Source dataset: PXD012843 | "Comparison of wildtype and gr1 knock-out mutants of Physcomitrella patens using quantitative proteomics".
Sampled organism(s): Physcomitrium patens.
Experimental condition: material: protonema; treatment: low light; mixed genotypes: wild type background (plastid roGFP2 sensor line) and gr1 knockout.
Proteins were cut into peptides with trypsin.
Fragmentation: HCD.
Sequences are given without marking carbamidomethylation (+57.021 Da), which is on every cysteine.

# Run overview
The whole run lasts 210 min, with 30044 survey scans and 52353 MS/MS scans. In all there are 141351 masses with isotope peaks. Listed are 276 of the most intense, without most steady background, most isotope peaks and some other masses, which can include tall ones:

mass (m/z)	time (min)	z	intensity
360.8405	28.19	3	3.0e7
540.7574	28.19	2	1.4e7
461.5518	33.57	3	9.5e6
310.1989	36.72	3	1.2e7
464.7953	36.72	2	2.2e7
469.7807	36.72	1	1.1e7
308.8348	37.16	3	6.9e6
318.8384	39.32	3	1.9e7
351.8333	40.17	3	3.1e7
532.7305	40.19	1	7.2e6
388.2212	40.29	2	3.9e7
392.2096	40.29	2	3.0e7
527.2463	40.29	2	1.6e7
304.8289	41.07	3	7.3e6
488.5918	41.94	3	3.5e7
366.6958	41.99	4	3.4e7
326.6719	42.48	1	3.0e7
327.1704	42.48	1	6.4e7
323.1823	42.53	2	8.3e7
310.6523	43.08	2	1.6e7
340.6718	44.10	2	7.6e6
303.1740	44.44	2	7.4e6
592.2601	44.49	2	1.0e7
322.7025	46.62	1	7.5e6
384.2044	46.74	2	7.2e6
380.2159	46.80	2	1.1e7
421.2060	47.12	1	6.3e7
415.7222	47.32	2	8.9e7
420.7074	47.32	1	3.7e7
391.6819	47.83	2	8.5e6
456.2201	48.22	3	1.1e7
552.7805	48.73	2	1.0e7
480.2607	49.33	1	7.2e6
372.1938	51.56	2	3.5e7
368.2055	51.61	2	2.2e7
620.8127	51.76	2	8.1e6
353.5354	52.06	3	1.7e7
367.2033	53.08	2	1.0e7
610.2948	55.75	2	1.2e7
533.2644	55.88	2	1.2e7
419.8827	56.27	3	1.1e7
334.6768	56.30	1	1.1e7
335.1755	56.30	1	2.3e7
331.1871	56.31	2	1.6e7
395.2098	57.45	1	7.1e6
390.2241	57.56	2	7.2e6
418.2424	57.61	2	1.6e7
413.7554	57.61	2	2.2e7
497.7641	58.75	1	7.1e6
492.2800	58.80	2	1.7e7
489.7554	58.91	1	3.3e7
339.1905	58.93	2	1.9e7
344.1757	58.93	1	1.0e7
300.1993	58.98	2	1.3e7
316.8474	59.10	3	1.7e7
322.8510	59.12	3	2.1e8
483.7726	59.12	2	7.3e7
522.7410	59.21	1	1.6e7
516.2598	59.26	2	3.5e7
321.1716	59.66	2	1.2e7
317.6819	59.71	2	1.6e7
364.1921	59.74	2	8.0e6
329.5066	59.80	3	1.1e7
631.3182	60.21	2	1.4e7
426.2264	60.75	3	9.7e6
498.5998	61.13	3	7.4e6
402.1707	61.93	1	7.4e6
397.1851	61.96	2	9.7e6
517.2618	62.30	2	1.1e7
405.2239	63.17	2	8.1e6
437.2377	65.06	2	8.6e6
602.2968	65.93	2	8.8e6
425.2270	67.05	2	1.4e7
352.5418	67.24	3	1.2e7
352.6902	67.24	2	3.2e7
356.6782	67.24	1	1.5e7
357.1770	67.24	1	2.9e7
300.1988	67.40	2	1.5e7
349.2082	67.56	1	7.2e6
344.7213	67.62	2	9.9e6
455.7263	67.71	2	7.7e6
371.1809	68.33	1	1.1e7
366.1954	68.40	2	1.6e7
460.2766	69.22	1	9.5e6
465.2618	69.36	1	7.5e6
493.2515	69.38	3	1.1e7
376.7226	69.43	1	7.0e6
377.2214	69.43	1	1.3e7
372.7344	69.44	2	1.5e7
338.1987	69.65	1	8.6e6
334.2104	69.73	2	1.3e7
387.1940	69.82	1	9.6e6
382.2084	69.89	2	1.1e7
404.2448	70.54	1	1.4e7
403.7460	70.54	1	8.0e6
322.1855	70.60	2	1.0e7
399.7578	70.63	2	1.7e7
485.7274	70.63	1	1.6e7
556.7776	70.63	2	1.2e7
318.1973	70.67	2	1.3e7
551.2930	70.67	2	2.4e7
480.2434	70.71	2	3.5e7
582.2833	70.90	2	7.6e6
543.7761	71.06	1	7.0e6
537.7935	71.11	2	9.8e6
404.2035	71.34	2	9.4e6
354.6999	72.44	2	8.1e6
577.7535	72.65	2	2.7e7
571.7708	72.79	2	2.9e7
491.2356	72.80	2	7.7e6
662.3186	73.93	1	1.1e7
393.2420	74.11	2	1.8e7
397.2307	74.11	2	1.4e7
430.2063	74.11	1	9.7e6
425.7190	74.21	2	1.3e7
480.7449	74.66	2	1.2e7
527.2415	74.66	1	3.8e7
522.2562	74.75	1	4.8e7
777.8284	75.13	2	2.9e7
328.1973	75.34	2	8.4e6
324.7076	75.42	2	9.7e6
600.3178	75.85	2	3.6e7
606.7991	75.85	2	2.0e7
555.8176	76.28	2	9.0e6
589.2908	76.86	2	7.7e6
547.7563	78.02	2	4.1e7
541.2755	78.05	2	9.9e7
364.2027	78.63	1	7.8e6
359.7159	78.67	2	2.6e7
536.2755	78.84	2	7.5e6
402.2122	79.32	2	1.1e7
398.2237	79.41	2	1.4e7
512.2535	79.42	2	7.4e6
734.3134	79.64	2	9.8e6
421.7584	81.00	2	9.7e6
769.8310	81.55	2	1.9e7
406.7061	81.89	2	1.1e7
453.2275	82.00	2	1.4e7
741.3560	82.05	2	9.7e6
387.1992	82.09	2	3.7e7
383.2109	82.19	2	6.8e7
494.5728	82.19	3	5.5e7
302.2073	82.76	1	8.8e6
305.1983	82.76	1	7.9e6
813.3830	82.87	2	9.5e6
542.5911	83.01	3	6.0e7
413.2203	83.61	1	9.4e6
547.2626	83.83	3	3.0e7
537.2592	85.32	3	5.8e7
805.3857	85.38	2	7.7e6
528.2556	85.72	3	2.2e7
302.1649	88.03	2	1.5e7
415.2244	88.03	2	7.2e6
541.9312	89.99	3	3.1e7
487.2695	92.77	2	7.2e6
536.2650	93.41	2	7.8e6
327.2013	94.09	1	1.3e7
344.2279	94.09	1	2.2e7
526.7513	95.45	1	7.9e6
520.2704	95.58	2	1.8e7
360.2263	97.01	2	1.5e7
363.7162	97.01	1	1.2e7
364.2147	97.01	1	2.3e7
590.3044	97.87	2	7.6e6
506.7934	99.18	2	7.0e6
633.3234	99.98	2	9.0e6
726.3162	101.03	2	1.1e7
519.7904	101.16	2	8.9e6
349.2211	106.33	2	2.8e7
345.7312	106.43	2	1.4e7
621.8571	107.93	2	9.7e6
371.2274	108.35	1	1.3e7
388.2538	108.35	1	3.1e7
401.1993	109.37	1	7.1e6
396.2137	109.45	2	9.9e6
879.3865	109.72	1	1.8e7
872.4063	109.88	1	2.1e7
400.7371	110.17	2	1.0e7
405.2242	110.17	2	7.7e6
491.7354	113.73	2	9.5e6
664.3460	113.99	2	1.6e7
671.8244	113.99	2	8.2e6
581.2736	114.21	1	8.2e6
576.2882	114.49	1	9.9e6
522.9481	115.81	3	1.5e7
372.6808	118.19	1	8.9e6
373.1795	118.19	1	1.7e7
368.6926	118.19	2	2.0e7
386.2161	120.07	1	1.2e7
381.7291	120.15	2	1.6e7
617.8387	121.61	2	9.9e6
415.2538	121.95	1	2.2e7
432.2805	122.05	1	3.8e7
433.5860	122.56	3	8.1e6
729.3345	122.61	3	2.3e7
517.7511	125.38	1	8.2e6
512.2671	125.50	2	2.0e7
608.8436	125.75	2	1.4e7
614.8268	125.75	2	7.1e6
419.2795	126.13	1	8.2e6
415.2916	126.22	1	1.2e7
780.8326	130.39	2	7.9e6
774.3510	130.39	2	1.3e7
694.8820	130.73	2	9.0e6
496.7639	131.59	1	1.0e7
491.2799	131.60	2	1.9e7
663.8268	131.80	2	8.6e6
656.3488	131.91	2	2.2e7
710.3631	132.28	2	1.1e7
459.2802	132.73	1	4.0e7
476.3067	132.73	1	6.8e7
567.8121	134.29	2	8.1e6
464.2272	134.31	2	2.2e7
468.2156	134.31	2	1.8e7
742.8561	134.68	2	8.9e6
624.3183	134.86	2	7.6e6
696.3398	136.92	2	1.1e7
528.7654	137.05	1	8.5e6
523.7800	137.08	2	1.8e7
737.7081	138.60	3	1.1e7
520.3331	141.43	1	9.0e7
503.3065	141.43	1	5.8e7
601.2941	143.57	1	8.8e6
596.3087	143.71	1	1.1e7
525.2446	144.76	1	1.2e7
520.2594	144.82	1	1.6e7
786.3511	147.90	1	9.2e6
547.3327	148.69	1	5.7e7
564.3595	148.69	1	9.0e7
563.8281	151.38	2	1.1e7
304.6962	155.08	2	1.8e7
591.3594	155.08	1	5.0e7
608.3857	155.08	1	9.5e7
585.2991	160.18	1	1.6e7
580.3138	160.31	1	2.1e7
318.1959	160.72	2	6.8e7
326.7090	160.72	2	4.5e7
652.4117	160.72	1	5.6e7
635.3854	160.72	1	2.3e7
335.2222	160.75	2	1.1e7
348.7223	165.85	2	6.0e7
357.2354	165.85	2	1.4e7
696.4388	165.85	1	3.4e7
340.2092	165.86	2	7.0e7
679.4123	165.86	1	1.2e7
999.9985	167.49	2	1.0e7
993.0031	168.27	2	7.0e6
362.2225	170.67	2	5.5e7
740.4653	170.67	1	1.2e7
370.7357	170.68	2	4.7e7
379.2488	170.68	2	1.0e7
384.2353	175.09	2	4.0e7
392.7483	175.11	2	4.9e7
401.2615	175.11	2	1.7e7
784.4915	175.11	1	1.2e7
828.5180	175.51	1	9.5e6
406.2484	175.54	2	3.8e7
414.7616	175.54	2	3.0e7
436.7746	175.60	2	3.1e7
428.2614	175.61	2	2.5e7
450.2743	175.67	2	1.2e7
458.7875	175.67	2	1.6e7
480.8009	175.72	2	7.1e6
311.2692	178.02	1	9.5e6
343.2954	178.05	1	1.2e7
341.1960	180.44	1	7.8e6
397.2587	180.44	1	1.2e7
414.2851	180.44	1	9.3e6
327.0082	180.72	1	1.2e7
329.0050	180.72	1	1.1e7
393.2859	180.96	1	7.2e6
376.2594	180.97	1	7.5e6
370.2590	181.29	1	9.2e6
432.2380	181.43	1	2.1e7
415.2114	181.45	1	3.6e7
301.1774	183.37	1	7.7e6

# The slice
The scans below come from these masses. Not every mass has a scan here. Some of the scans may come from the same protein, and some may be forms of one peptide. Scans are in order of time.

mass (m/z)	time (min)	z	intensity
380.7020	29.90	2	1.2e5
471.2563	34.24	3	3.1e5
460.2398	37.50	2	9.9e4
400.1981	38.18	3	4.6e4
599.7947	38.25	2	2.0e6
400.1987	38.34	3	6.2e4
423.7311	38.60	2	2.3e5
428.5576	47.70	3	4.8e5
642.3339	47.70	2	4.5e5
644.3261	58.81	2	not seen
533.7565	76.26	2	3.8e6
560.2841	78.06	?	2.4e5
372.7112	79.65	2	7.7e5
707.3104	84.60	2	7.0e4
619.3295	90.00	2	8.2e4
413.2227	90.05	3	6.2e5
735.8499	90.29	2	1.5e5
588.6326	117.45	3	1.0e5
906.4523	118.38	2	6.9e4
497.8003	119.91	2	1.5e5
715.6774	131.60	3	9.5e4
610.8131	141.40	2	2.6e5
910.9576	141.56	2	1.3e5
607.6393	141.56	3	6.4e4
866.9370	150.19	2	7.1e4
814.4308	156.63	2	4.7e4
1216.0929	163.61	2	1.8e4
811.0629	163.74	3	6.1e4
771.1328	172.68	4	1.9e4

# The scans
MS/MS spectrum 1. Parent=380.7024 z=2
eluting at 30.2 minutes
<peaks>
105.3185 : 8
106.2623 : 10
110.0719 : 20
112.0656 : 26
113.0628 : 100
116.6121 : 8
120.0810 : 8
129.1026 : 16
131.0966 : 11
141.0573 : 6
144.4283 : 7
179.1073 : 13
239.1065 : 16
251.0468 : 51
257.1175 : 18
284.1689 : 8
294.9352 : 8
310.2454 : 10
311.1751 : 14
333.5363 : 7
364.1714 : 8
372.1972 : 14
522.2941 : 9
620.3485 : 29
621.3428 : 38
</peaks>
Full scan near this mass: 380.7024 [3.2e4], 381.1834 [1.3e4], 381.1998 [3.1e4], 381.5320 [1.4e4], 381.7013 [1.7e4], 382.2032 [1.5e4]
Annotation: no assignments
Match: unassigned

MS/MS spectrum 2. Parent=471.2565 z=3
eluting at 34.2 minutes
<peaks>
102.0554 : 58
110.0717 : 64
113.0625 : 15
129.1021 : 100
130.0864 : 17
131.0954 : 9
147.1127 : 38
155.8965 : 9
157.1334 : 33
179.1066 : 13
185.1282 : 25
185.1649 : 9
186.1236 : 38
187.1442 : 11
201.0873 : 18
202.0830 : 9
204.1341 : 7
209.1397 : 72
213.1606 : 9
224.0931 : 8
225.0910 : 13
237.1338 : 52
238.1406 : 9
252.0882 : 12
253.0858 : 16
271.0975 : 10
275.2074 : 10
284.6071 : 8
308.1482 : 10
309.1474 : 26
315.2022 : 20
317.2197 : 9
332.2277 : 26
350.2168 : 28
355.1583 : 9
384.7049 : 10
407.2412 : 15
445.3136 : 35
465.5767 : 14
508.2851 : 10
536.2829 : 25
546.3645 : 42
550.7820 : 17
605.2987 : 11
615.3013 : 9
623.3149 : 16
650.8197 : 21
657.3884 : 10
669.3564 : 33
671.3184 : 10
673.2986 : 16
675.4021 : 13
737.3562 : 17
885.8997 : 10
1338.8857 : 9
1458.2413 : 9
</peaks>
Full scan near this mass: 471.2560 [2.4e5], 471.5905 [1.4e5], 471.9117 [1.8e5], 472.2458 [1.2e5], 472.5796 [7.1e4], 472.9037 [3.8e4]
Annotation: 102.06 is imm(E) | 110.07 is imm(H) | 129.10 is y1-H2O+ | 130.09 is y1-NH3+ | 147.11 is y1+ | 185.16 is internal-VI-CO | 186.12 is internal-GK | 202.08 is internal-SN | 209.14 is a2+ | 213.16 is internal-VI | 237.13 is b2+ | 275.21 is y2+ | 315.20 is y3-NH3+ | 332.23 is y3+ | 350.22 is b3+ | 407.24 is b4+ | 445.31 is y4+ | 465.58 is precursor-NH3+++ | 508.29 is a5+ | 536.28 is b5+ | 546.36 is y5+ | 605.30 is b6-H2O+ | 623.31 is b6+ | 657.39 is y6-H2O+ | 675.40 is y6+ | 737.36 is b7+
Match: HVIGESNETIGKK, 0.99

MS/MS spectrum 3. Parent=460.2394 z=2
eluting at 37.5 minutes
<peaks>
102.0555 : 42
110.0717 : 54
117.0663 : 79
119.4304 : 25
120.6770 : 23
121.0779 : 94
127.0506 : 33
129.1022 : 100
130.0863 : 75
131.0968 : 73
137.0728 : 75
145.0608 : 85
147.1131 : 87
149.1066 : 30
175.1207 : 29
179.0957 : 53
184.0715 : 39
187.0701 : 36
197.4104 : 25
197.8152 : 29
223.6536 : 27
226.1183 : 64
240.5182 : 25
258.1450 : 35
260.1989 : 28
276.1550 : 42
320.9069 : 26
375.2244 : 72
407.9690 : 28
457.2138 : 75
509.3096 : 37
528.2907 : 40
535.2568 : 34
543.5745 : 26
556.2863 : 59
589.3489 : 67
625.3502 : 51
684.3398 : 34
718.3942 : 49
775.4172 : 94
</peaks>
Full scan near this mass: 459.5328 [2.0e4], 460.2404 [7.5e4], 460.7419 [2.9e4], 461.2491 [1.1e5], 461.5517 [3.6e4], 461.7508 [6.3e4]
Annotation: 102.06 is imm(E) | 117.07 is a2+ | 127.05 is b2-H2O+ | 129.10 is y1-H2O+ | 130.09 is y1-NH3+ | 145.06 is b2+ | 147.11 is y1+ | 184.07 is b3-H2O+ | 258.15 is y2-H2O+ | 276.16 is y2+ | 375.22 is y3+ | 589.35 is y5+ | 718.39 is y6+ | 775.42 is y7+
Match: GSGETIVEK, 0.99

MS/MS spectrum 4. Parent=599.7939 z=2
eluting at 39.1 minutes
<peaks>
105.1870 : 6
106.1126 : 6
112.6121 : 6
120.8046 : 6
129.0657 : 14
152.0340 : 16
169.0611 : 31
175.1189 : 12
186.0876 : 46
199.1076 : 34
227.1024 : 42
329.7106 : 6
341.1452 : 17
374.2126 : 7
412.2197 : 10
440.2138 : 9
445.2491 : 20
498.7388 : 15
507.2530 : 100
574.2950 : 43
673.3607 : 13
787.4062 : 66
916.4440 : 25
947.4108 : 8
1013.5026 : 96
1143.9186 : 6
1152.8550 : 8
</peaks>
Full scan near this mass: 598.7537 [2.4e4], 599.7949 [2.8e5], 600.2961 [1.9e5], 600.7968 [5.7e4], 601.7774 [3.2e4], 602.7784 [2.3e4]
Annotation: 169.06 is b2-NH3+ | 175.12 is y1+ | 186.09 is b2+ | 199.11 is internal-PE-CO | 227.10 is internal-PE | 341.15 is internal-PEN | 374.21 is y3+ | 440.21 is internal-PENV | 445.25 is y4+ | 498.74 is y9-NH3++ | 507.25 is y9++ | 574.30 is y5+ | 673.36 is y6+ | 787.41 is y7+ | 916.44 is y8+ | 1013.50 is y9+
Match: GQPENVEAAQR, 0.99

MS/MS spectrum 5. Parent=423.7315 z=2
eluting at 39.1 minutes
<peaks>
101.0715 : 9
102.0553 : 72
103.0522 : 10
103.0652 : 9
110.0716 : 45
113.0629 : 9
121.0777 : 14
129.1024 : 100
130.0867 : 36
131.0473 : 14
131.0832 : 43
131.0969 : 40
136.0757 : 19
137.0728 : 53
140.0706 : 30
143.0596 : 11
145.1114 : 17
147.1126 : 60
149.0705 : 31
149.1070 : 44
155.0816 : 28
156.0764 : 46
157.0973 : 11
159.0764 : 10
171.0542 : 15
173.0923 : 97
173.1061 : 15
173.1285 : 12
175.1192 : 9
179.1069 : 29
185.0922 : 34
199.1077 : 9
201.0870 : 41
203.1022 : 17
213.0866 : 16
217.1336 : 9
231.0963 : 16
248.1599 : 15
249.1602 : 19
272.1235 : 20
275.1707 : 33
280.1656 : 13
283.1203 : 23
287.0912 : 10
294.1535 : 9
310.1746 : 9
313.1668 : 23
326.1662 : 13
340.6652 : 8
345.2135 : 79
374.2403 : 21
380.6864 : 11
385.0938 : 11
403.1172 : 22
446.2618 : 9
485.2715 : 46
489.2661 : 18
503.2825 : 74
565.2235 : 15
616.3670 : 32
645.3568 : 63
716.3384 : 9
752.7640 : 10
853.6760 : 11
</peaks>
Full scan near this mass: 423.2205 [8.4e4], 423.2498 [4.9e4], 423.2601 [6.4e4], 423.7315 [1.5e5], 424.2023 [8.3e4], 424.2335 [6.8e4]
Annotation: 102.06 is a1+ | 129.10 is y1-H2O+ | 130.09 is y1-NH3+ | 147.11 is y1+ | 203.10 is a2+ | 213.09 is b2-H2O+ | 231.10 is b2+ | 248.16 is y2+ | 345.21 is y3+ | 446.26 is y4+ | 485.27 is y5-H2O+ | 503.28 is y5+ | 616.37 is y6+
Match: ETIGTPTK, 0.98

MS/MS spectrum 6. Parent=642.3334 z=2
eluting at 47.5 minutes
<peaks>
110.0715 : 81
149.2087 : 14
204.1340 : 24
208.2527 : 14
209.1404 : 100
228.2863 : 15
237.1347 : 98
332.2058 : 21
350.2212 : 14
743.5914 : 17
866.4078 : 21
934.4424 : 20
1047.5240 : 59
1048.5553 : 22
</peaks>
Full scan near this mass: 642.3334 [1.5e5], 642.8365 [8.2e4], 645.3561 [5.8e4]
Relative to scan 2, this peptide measures about 128.10 Da lighter. The peaks in common include scan 2's b2+ and b3+. Shifted by that mass: that scan's y3+ to 204.13 (y2+ here).
Annotation: 110.07 is imm(H) | 204.13 is y2+ | 209.14 is a2+ | 237.13 is b2+ | 332.21 is b3-H2O+ | 350.22 is b3+ | 866.41 is b8+ | 934.44 is y9+ | 1047.52 is y10+
Match: HVIGESNETIGK, 0.90

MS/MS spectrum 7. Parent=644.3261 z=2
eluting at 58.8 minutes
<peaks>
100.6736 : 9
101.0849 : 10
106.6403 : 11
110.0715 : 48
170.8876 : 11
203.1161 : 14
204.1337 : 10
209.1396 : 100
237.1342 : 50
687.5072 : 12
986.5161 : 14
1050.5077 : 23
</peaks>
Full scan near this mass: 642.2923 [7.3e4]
Annotation: 110.07 is imm(H) | 204.13 is y2+ | 209.14 is a2+ | 237.13 is b2+ | 986.52 is y10-CH4SO+ | 1050.51 is y10+
Match: HVIGETDAM[Oxidation]IGK selected as M+1, 0.60

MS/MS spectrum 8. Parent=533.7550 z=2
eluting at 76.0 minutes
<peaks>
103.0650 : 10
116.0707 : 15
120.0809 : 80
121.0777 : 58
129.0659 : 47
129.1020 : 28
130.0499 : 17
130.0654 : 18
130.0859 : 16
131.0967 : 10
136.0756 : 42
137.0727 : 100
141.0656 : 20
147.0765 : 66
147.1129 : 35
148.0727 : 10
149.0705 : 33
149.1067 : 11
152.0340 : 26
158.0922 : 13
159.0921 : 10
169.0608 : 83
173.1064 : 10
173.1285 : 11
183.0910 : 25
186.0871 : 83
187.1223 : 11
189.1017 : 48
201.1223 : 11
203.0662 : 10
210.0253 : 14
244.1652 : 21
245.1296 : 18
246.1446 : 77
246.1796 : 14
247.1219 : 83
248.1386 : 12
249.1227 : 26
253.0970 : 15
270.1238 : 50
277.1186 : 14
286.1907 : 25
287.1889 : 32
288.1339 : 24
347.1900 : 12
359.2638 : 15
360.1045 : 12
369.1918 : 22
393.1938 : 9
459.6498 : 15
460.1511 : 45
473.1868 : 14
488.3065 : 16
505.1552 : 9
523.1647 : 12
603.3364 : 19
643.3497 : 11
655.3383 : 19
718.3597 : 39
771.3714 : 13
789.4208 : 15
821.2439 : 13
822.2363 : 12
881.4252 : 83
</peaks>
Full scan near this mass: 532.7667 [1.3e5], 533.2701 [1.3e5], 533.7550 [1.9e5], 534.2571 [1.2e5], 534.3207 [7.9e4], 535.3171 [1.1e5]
Annotation: 129.10 is y1-H2O+ | 130.09 is y1-NH3+ | 136.08 is imm(Y) | 147.11 is y1+ | 158.09 is a2+ | 169.06 is b2-NH3+ | 186.09 is b2+ | 246.18 is y2+ | 359.26 is y3+ | 360.10 is internal-DDE | 473.19 is internal-DDEL | 488.31 is y4+ | 523.16 is internal-YDDE | 603.34 is y5+ | 718.36 is y6+ | 881.43 is y7+
Match: GQYDDELVK, 0.99

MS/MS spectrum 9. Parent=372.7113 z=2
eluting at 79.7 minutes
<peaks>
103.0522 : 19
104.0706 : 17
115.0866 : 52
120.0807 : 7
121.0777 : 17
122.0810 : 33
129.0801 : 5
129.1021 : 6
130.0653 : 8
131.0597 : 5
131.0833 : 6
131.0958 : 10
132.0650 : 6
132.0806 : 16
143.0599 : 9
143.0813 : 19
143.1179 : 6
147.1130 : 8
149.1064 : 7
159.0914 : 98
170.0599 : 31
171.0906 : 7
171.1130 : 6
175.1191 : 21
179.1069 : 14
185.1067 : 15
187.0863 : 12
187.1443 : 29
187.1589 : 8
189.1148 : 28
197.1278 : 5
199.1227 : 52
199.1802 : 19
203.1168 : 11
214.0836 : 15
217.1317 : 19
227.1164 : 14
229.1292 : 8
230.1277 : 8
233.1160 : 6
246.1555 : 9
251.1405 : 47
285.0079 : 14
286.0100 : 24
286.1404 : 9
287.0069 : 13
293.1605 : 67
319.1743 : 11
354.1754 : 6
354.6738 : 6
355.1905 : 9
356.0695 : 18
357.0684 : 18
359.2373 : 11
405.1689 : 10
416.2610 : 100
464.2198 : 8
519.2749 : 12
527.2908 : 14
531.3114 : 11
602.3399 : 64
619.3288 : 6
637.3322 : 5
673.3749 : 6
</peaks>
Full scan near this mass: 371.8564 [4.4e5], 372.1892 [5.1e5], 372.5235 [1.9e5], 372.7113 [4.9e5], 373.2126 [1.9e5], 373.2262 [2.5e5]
Annotation: 115.09 is a2+ | 143.08 is b2+ | 159.09 is imm(W) | 175.12 is y1+ | 229.13 is y2-NH3+ | 246.16 is y2+ | 293.16 is y5-NH3++ | 359.24 is y3+ | 416.26 is y4+ | 602.34 is y5+ | 673.37 is y6+
Match: AAWGLAR, 0.99

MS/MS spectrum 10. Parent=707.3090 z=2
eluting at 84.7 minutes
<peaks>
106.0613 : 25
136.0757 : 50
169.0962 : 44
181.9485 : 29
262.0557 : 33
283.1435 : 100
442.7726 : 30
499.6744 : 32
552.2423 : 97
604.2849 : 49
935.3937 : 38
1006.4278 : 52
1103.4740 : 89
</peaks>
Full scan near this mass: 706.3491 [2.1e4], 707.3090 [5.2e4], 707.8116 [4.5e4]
Annotation: 136.08 is imm(Y) | 169.10 is internal-PA | 283.14 is a2+ | 552.24 is y10++ | 604.28 is y5+ | 935.39 is y8+ | 1006.43 is y9+ | 1103.47 is y10+
Match: FYPADESPACTR, 0.90

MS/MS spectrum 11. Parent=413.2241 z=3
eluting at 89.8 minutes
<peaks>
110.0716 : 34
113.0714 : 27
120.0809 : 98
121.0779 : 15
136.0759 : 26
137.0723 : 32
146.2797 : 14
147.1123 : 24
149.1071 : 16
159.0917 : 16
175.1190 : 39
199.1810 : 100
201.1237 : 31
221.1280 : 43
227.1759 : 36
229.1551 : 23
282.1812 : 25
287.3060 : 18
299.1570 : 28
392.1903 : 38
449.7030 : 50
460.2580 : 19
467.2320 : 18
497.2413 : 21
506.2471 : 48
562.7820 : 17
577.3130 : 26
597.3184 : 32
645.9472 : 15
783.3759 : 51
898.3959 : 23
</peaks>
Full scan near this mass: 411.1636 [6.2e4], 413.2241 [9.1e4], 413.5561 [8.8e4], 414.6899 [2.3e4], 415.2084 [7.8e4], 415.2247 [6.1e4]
Annotation: 110.07 is imm(H) | 175.12 is y1+ | 199.18 is a2+ | 227.18 is b2+ | 299.16 is y5++ | 392.19 is y7++ | 449.70 is y8++ | 460.26 is y4+ | 497.24 is y9-H2O++ | 506.25 is y9++ | 562.78 is y10++ | 597.32 is y5+ | 783.38 is y7+ | 898.40 is y8+
Match: ILLDGEHGIDR, 0.99

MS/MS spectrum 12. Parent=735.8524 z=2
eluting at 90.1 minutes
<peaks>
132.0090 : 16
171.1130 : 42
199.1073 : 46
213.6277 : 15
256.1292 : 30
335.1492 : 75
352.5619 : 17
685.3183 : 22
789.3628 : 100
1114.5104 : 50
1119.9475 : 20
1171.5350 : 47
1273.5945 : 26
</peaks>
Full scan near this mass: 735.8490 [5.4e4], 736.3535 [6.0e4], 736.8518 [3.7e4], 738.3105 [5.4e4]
Annotation: 171.11 is a2+ | 199.11 is b2+ | 256.13 is internal-PTG | 335.15 is y2+ | 685.32 is y12++ | 789.36 is y6+ | 1114.51 is y9+ | 1171.54 is y10+
Match: TPTGPVEPIEDCR, 0.99

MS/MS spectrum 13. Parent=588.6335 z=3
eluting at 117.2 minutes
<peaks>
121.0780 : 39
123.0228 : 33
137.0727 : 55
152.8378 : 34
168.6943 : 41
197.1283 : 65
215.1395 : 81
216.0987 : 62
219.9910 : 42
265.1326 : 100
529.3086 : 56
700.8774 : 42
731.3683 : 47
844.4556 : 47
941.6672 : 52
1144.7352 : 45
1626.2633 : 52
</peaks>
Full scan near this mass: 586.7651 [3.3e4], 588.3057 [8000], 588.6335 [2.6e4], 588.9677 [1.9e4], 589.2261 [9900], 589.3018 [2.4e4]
Annotation: 215.14 is a2+ | 529.31 is y4+ | 731.37 is y6+ | 844.46 is y7+
Match: ELSQAYEVLSDPEKR, 0.40; alternatively EISQAYEVLSDPEKR, 0.20

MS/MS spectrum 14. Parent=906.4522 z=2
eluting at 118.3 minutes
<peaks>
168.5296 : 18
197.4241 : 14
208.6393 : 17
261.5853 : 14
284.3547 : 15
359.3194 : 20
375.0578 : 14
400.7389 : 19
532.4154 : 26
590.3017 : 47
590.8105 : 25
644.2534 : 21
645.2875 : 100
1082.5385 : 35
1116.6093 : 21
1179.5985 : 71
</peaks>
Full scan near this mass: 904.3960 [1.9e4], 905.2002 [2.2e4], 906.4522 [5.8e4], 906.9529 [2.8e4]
Annotation: 590.30 is y10++ | 645.29 is y5+ | 1082.54 is y9+ | 1179.60 is y10+
Match: YLQNNPPQLVPEEDR, 0.60

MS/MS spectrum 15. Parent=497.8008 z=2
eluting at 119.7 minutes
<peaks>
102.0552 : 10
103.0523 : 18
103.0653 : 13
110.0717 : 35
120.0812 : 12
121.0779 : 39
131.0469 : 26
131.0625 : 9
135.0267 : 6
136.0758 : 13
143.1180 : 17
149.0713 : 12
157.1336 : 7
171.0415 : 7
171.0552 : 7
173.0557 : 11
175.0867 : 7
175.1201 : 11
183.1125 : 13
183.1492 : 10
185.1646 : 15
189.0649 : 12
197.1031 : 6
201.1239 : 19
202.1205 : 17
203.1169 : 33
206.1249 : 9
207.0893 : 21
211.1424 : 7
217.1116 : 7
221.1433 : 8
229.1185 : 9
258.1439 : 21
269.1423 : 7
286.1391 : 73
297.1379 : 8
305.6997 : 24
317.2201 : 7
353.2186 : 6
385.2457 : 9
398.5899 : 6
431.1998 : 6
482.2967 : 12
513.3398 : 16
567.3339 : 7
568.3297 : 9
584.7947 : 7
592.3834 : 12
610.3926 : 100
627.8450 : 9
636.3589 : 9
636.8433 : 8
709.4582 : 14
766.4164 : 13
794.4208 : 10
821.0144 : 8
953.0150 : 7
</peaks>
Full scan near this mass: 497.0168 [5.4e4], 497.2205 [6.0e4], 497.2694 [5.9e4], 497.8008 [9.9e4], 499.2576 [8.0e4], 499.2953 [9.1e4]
Annotation: 173.06 is b2+ | 258.14 is a3+ | 286.14 is b3+ | 305.70 is y6++ | 317.22 is y3+ | 513.34 is y5+ | 610.39 is y6+ | 709.46 is y7+
Match: GDIVPPVGLK, 0.99

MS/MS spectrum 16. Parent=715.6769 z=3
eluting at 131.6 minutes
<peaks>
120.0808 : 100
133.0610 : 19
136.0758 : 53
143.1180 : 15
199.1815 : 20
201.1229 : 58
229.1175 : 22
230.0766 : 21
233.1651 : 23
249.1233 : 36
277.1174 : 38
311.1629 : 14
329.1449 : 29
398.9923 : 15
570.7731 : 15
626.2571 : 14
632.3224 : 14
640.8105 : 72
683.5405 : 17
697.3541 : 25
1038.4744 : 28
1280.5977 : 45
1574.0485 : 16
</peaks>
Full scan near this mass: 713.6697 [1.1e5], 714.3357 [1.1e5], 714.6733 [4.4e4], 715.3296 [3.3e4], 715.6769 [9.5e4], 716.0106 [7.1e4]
Annotation: 120.08 is imm(F) | 201.12 is y2-NH3+ | 230.08 is internal-ND | 249.12 is a2+ | 277.12 is b2+ | 329.14 is internal-NDV | 640.81 is y12++ | 697.35 is y13++ | 1280.60 is y12+
Match: FENDVFLPTDEPHGSIEAK, 0.60

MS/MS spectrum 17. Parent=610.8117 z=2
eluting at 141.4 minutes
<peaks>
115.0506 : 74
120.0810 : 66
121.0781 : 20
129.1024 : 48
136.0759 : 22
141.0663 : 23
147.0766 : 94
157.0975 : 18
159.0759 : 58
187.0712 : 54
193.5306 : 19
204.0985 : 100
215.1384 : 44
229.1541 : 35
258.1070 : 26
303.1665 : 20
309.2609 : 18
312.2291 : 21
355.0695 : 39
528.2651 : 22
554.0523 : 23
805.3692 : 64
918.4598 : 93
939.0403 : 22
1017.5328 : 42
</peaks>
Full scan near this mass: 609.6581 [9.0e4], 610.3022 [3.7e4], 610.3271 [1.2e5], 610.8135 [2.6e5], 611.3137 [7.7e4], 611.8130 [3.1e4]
Annotation: 115.05 is internal-GG | 120.08 is imm(F) | 129.10 is internal-VG-CO | 147.08 is y2+ | 157.10 is internal-VG | 204.10 is y3+ | 303.17 is y4+ | 805.37 is b7+ | 918.46 is b8+ | 1017.53 is b9+
Match: KEDIDGFLVGGA, 0.90

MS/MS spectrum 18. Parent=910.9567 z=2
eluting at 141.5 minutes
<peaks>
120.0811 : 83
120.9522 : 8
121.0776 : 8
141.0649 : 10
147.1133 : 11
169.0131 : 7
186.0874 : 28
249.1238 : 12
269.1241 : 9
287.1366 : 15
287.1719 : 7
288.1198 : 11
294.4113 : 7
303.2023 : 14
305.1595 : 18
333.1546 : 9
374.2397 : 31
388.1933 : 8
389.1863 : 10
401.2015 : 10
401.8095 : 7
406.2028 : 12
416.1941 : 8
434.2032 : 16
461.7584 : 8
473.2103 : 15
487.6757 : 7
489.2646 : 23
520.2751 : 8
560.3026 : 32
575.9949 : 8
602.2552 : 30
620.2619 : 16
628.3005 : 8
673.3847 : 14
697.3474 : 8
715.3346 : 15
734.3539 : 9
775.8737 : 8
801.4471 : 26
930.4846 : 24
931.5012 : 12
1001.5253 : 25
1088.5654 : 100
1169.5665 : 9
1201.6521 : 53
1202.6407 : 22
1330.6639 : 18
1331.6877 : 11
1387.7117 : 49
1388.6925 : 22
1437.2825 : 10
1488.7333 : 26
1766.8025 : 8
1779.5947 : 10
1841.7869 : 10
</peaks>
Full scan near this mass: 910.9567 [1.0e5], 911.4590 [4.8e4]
Annotation: 120.08 is imm(F) | 147.11 is y1+ | 186.09 is b3+ | 249.12 is internal-FT | 288.12 is internal-TGE | 303.20 is y3+ | 305.16 is a4+ | 333.15 is b4+ | 374.24 is y4+ | 401.20 is internal-TGEI | 416.19 is b5-H2O+ | 434.20 is b5+ | 473.21 is b6-H2O+ | 489.26 is y5+ | 560.30 is y6+ | 602.26 is b7-H2O+ | 620.26 is b7+ | 673.38 is y7+ | 715.33 is b8-H2O+ | 801.45 is y8+ | 930.48 is y9+ | 1001.53 is y10+ | 1088.57 is y11+ | 1201.65 is y12+ | 1330.66 is y13+ | 1387.71 is y14+ | 1488.73 is y15+
Match: GGAFTGEISAEQLADAGVK, 0.99

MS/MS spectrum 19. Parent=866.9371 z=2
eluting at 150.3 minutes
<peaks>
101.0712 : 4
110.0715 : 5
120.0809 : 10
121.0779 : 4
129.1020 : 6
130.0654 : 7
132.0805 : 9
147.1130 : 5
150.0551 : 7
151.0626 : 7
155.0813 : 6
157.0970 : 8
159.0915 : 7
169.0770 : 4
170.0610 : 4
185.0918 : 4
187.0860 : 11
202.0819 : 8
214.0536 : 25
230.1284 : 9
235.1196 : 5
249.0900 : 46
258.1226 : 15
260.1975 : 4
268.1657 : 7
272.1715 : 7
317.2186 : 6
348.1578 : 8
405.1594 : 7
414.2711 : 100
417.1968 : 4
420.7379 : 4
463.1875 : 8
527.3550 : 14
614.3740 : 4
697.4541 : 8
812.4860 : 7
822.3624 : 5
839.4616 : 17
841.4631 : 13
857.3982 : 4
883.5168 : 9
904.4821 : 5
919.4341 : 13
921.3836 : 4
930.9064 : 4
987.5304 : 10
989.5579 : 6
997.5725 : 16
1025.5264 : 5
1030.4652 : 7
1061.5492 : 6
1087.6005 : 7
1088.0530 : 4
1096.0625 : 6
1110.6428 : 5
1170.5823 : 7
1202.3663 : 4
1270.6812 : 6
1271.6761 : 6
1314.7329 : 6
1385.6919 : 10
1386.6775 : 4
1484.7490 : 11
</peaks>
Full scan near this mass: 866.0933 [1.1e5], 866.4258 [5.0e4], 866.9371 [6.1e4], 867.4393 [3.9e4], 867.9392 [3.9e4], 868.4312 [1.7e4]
Annotation: 129.10 is y1-H2O+ | 147.11 is y1+ | 155.08 is internal-PG | 185.09 is b2-CH4SO+ | 249.09 is b2+ | 260.20 is y2+ | 268.17 is internal-LPG | 317.22 is y3+ | 348.16 is b3+ | 414.27 is y4+ | 463.19 is b4+ | 527.36 is y5+ | 697.45 is y7+ | 812.49 is y8+ | 883.52 is y9+ | 921.38 is b8+ | 997.57 is y10+ | 1110.64 is y11+ | 1270.68 is y12+ | 1271.68 is y12+ 13C | 1385.69 is y13+ | 1484.75 is y14+
Match: TM[Oxidation]VDCLNAN[Deamidated]GILPGIK, 0.50; alternatively TM[Oxidation]VDCLNAN[Deamidated]GIIPGIK, 0.50

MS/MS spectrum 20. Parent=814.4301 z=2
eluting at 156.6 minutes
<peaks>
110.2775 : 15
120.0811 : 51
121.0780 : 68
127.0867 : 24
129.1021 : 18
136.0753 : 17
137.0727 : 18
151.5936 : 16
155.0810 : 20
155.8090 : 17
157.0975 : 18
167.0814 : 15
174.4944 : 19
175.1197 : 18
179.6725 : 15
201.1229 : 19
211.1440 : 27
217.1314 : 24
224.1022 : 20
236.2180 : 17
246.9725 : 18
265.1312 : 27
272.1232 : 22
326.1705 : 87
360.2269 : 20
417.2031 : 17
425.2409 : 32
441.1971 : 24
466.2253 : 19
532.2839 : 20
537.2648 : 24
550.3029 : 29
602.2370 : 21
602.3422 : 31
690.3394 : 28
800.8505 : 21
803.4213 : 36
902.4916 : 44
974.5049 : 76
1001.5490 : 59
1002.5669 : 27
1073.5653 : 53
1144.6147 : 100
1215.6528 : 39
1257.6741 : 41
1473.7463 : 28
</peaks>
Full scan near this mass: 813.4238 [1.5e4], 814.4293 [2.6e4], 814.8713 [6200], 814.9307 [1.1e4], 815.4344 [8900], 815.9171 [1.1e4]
Annotation: 127.09 is a2+ | 137.07 is b2-H2O+ | 155.08 is b2+ | 175.12 is y1+ | 224.10 is b3-H2O+ | 272.12 is internal-EAA | 466.23 is b5-H2O+ | 537.26 is b6-H2O+ | 602.34 is y5+ | 974.50 is y9+ | 1073.57 is y10+ | 1144.61 is y11+ | 1257.67 is y12+ | 1473.75 is y14+
Match: GPSELAVTEAAWGLAR, 0.90; alternatively DSPLDVVVINDTGGVK, 0.05

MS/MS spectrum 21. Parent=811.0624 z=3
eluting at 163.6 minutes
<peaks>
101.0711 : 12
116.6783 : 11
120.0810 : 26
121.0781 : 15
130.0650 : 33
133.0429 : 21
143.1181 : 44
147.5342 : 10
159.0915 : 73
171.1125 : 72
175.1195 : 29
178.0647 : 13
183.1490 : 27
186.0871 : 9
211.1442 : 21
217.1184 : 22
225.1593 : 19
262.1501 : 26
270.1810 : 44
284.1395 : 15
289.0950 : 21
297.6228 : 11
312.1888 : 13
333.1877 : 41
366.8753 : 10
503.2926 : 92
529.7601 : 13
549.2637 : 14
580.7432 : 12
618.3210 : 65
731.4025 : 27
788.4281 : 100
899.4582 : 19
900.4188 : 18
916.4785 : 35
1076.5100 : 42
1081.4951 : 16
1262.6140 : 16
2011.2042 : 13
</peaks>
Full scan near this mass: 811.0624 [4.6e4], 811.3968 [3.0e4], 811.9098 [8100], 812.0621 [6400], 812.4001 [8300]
Annotation: 101.07 is imm(Q) | 133.04 is imm(C(cam)) | 143.12 is a2+ | 159.09 is imm(W) | 171.11 is b2+ | 175.12 is y1+ | 183.15 is internal-PL-CO | 186.09 is internal-QG | 211.14 is internal-PL | 262.15 is y2+ | 270.18 is b3+ | 289.10 is internal-CQ | 312.19 is internal-PLT | 333.19 is y3+ | 503.29 is y5+ | 529.76 is y10-H2O++ | 618.32 is y6+ | 731.40 is y7+ | 788.43 is y8+ | 899.46 is y9-NH3+ | 916.48 is y9+ | 1076.51 is y10+ | 1081.50 is y20++
Match: GLVPLTGSNNESWCQGLDGLASR, 0.99

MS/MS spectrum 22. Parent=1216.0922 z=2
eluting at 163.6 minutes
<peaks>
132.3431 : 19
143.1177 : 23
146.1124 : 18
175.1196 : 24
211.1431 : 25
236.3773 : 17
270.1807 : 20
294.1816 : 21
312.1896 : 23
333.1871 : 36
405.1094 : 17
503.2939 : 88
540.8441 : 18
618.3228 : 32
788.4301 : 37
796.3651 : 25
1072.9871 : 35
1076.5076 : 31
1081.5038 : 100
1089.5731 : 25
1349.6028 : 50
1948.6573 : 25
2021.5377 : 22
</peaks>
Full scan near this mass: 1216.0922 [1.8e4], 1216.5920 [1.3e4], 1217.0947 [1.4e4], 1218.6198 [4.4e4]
The same neutral mass as scan 21, in a different charge state and at about the same time. Recurring here: that scan's b3+, y1+, y3+, y5+, y6+, y8+, y10+ and y20++.
Annotation: 143.12 is a2+ | 175.12 is y1+ | 211.14 is internal-PL | 270.18 is b3+ | 294.18 is internal-PLT-H2O | 312.19 is internal-PLT | 333.19 is y3+ | 503.29 is y5+ | 618.32 is y6+ | 788.43 is y8+ | 1072.99 is y20-NH3++ | 1076.51 is y10+ | 1081.50 is y20++ | 1349.60 is y12+
Match: GLVPLTGSNNESWCQGLDGLASR, 0.90

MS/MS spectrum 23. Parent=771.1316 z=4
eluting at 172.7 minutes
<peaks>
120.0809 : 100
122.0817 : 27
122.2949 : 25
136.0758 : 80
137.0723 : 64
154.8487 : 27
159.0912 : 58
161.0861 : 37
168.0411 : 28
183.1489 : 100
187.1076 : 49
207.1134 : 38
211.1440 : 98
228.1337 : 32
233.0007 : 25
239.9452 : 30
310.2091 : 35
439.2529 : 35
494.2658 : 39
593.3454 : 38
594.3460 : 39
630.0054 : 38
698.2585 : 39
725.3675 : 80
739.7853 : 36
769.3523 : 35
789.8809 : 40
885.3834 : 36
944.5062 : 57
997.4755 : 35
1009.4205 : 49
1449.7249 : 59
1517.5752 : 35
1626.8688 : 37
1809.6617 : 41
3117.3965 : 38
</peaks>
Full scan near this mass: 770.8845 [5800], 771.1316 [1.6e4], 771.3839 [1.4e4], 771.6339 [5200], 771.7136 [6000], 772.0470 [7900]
Annotation: 136.08 is imm(Y) | 207.11 is a2+ | 439.25 is internal-PIVE | 630.01 is y17+++ | 725.37 is y13++ | 769.35 is y7+ | 789.88 is y14++ | 944.51 is y17++ | 997.48 is y9+ | 1009.42 is b9+ | 1449.72 is y13+
Match: YASICQDNGLAPIVEPEILLDGDHGIDR selected as M+1, 0.45; alternatively YASICQDN[Deamidated]GLAPIVEPEILLDGDHGIDR, 0.10

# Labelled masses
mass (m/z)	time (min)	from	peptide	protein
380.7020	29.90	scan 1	not assigned	-
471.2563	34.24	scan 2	HVIGESNETIGKK	Triosephosphate isomerase (A9RB04)
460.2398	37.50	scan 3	GSGETIVEK	DnaJ-like protein (A0A2K1INS2)
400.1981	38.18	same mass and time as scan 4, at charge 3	GQPENVEAAQR	Fructose-bisphosphate aldolase (A0A2K1IRE6)
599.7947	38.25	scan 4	GQPENVEAAQR	Fructose-bisphosphate aldolase (A0A2K1IRE6)
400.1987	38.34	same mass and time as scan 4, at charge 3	GQPENVEAAQR	Fructose-bisphosphate aldolase (A0A2K1IRE6)
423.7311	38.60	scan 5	ETIGTPTK	Protein TIC 21, chloroplastic (A0A2K1IAM2)
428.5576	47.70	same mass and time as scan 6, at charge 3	HVIGESNETIGK	Triosephosphate isomerase (A9RB04)
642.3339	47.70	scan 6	HVIGESNETIGK	Triosephosphate isomerase (A9RB04)
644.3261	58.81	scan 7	HVIGETDAM[Oxidation]IGK selected as M+1 (uncertain)	a variant or close relative of Triosephosphate isomerase (A9RB04), if the peptide is right
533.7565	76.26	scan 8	GQYDDELVK	a variant or close relative of Fructose-bisphosphate aldolase (A0A2K1IRE6)
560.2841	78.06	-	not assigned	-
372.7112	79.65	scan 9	AAWGLAR	Fructose-bisphosphate aldolase (A0A2K1IRE6)
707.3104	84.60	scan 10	FYPADESPACTR	thioredoxin-dependent peroxiredoxin (A0A2K1JX47)
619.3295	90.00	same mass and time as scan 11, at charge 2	ILLDGEHGIDR	a variant or close relative of Fructose-bisphosphate aldolase (A0A2K1IRE6)
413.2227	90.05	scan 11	ILLDGEHGIDR	a variant or close relative of Fructose-bisphosphate aldolase (A0A2K1IRE6)
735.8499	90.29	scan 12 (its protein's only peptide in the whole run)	TPTGPVEPIEDCR	SMP-30/Gluconolactonase/LRE-like region domain-containing protein (A0A2K1KQD2) (rests on one peptide)
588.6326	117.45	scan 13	ELSQAYEVLSDPEKR (only a guess)	DnaJ-like protein (A0A2K1INS2), if the peptide is right
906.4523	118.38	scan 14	YLQNNPPQLVPEEDR (uncertain)	Acetylornithine deacetylase (A9RKM4), if the peptide is right
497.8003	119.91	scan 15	GDIVPPVGLK	thioredoxin-dependent peroxiredoxin (A0A2K1JX47)
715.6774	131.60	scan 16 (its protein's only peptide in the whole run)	FENDVFLPTDEPHGSIEAK (uncertain)	Uricase (A2SXS1), if the peptide is right (rests on one peptide)
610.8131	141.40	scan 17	KEDIDGFLVGGA	Triosephosphate isomerase (A9RB04)
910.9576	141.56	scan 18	GGAFTGEISAEQLADAGVK	a variant or close relative of Triosephosphate isomerase (A9RB04)
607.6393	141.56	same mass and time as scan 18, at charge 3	GGAFTGEISAEQLADAGVK	a variant or close relative of Triosephosphate isomerase (A9RB04)
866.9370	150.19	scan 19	TM[Oxidation]VDCLNAN[Deamidated]GILPGIK (I or L uncertain)	Fructose-bisphosphate aldolase (A0A2K1IRE6)
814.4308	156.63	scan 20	GPSELAVTEAAWGLAR	Fructose-bisphosphate aldolase (A0A2K1IRE6)
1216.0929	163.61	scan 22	GLVPLTGSNNESWCQGLDGLASR	Fructose-bisphosphate aldolase (A0A2K1IRE6)
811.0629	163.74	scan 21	GLVPLTGSNNESWCQGLDGLASR	Fructose-bisphosphate aldolase (A0A2K1IRE6)
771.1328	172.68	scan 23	YASICQDNGLAPIVEPEILLDGDHGIDR selected as M+1 (only a guess)	Fructose-bisphosphate aldolase (A0A2K1IRE6), if the peptide is right

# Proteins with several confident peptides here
- Scans 2, 6, 17 and 18: 4 peptides of Triosephosphate isomerase (PHYPA_003771, A9RB04) or of its close relatives. Scan 7 may belong here too.
- Scans 4, 8, 9, 11, 19, 20, 21 and 22: 7 peptides of Fructose-bisphosphate aldolase (LOC112274252, A0A2K1IRE6) or of its close relatives. Scan 23 may belong here too.
- Scans 10 and 15: 2 peptides of thioredoxin-dependent peroxiredoxin (LOC112287191, A0A2K1JX47). These scans cover residues 76-85 and 106-117 of its 219 residues.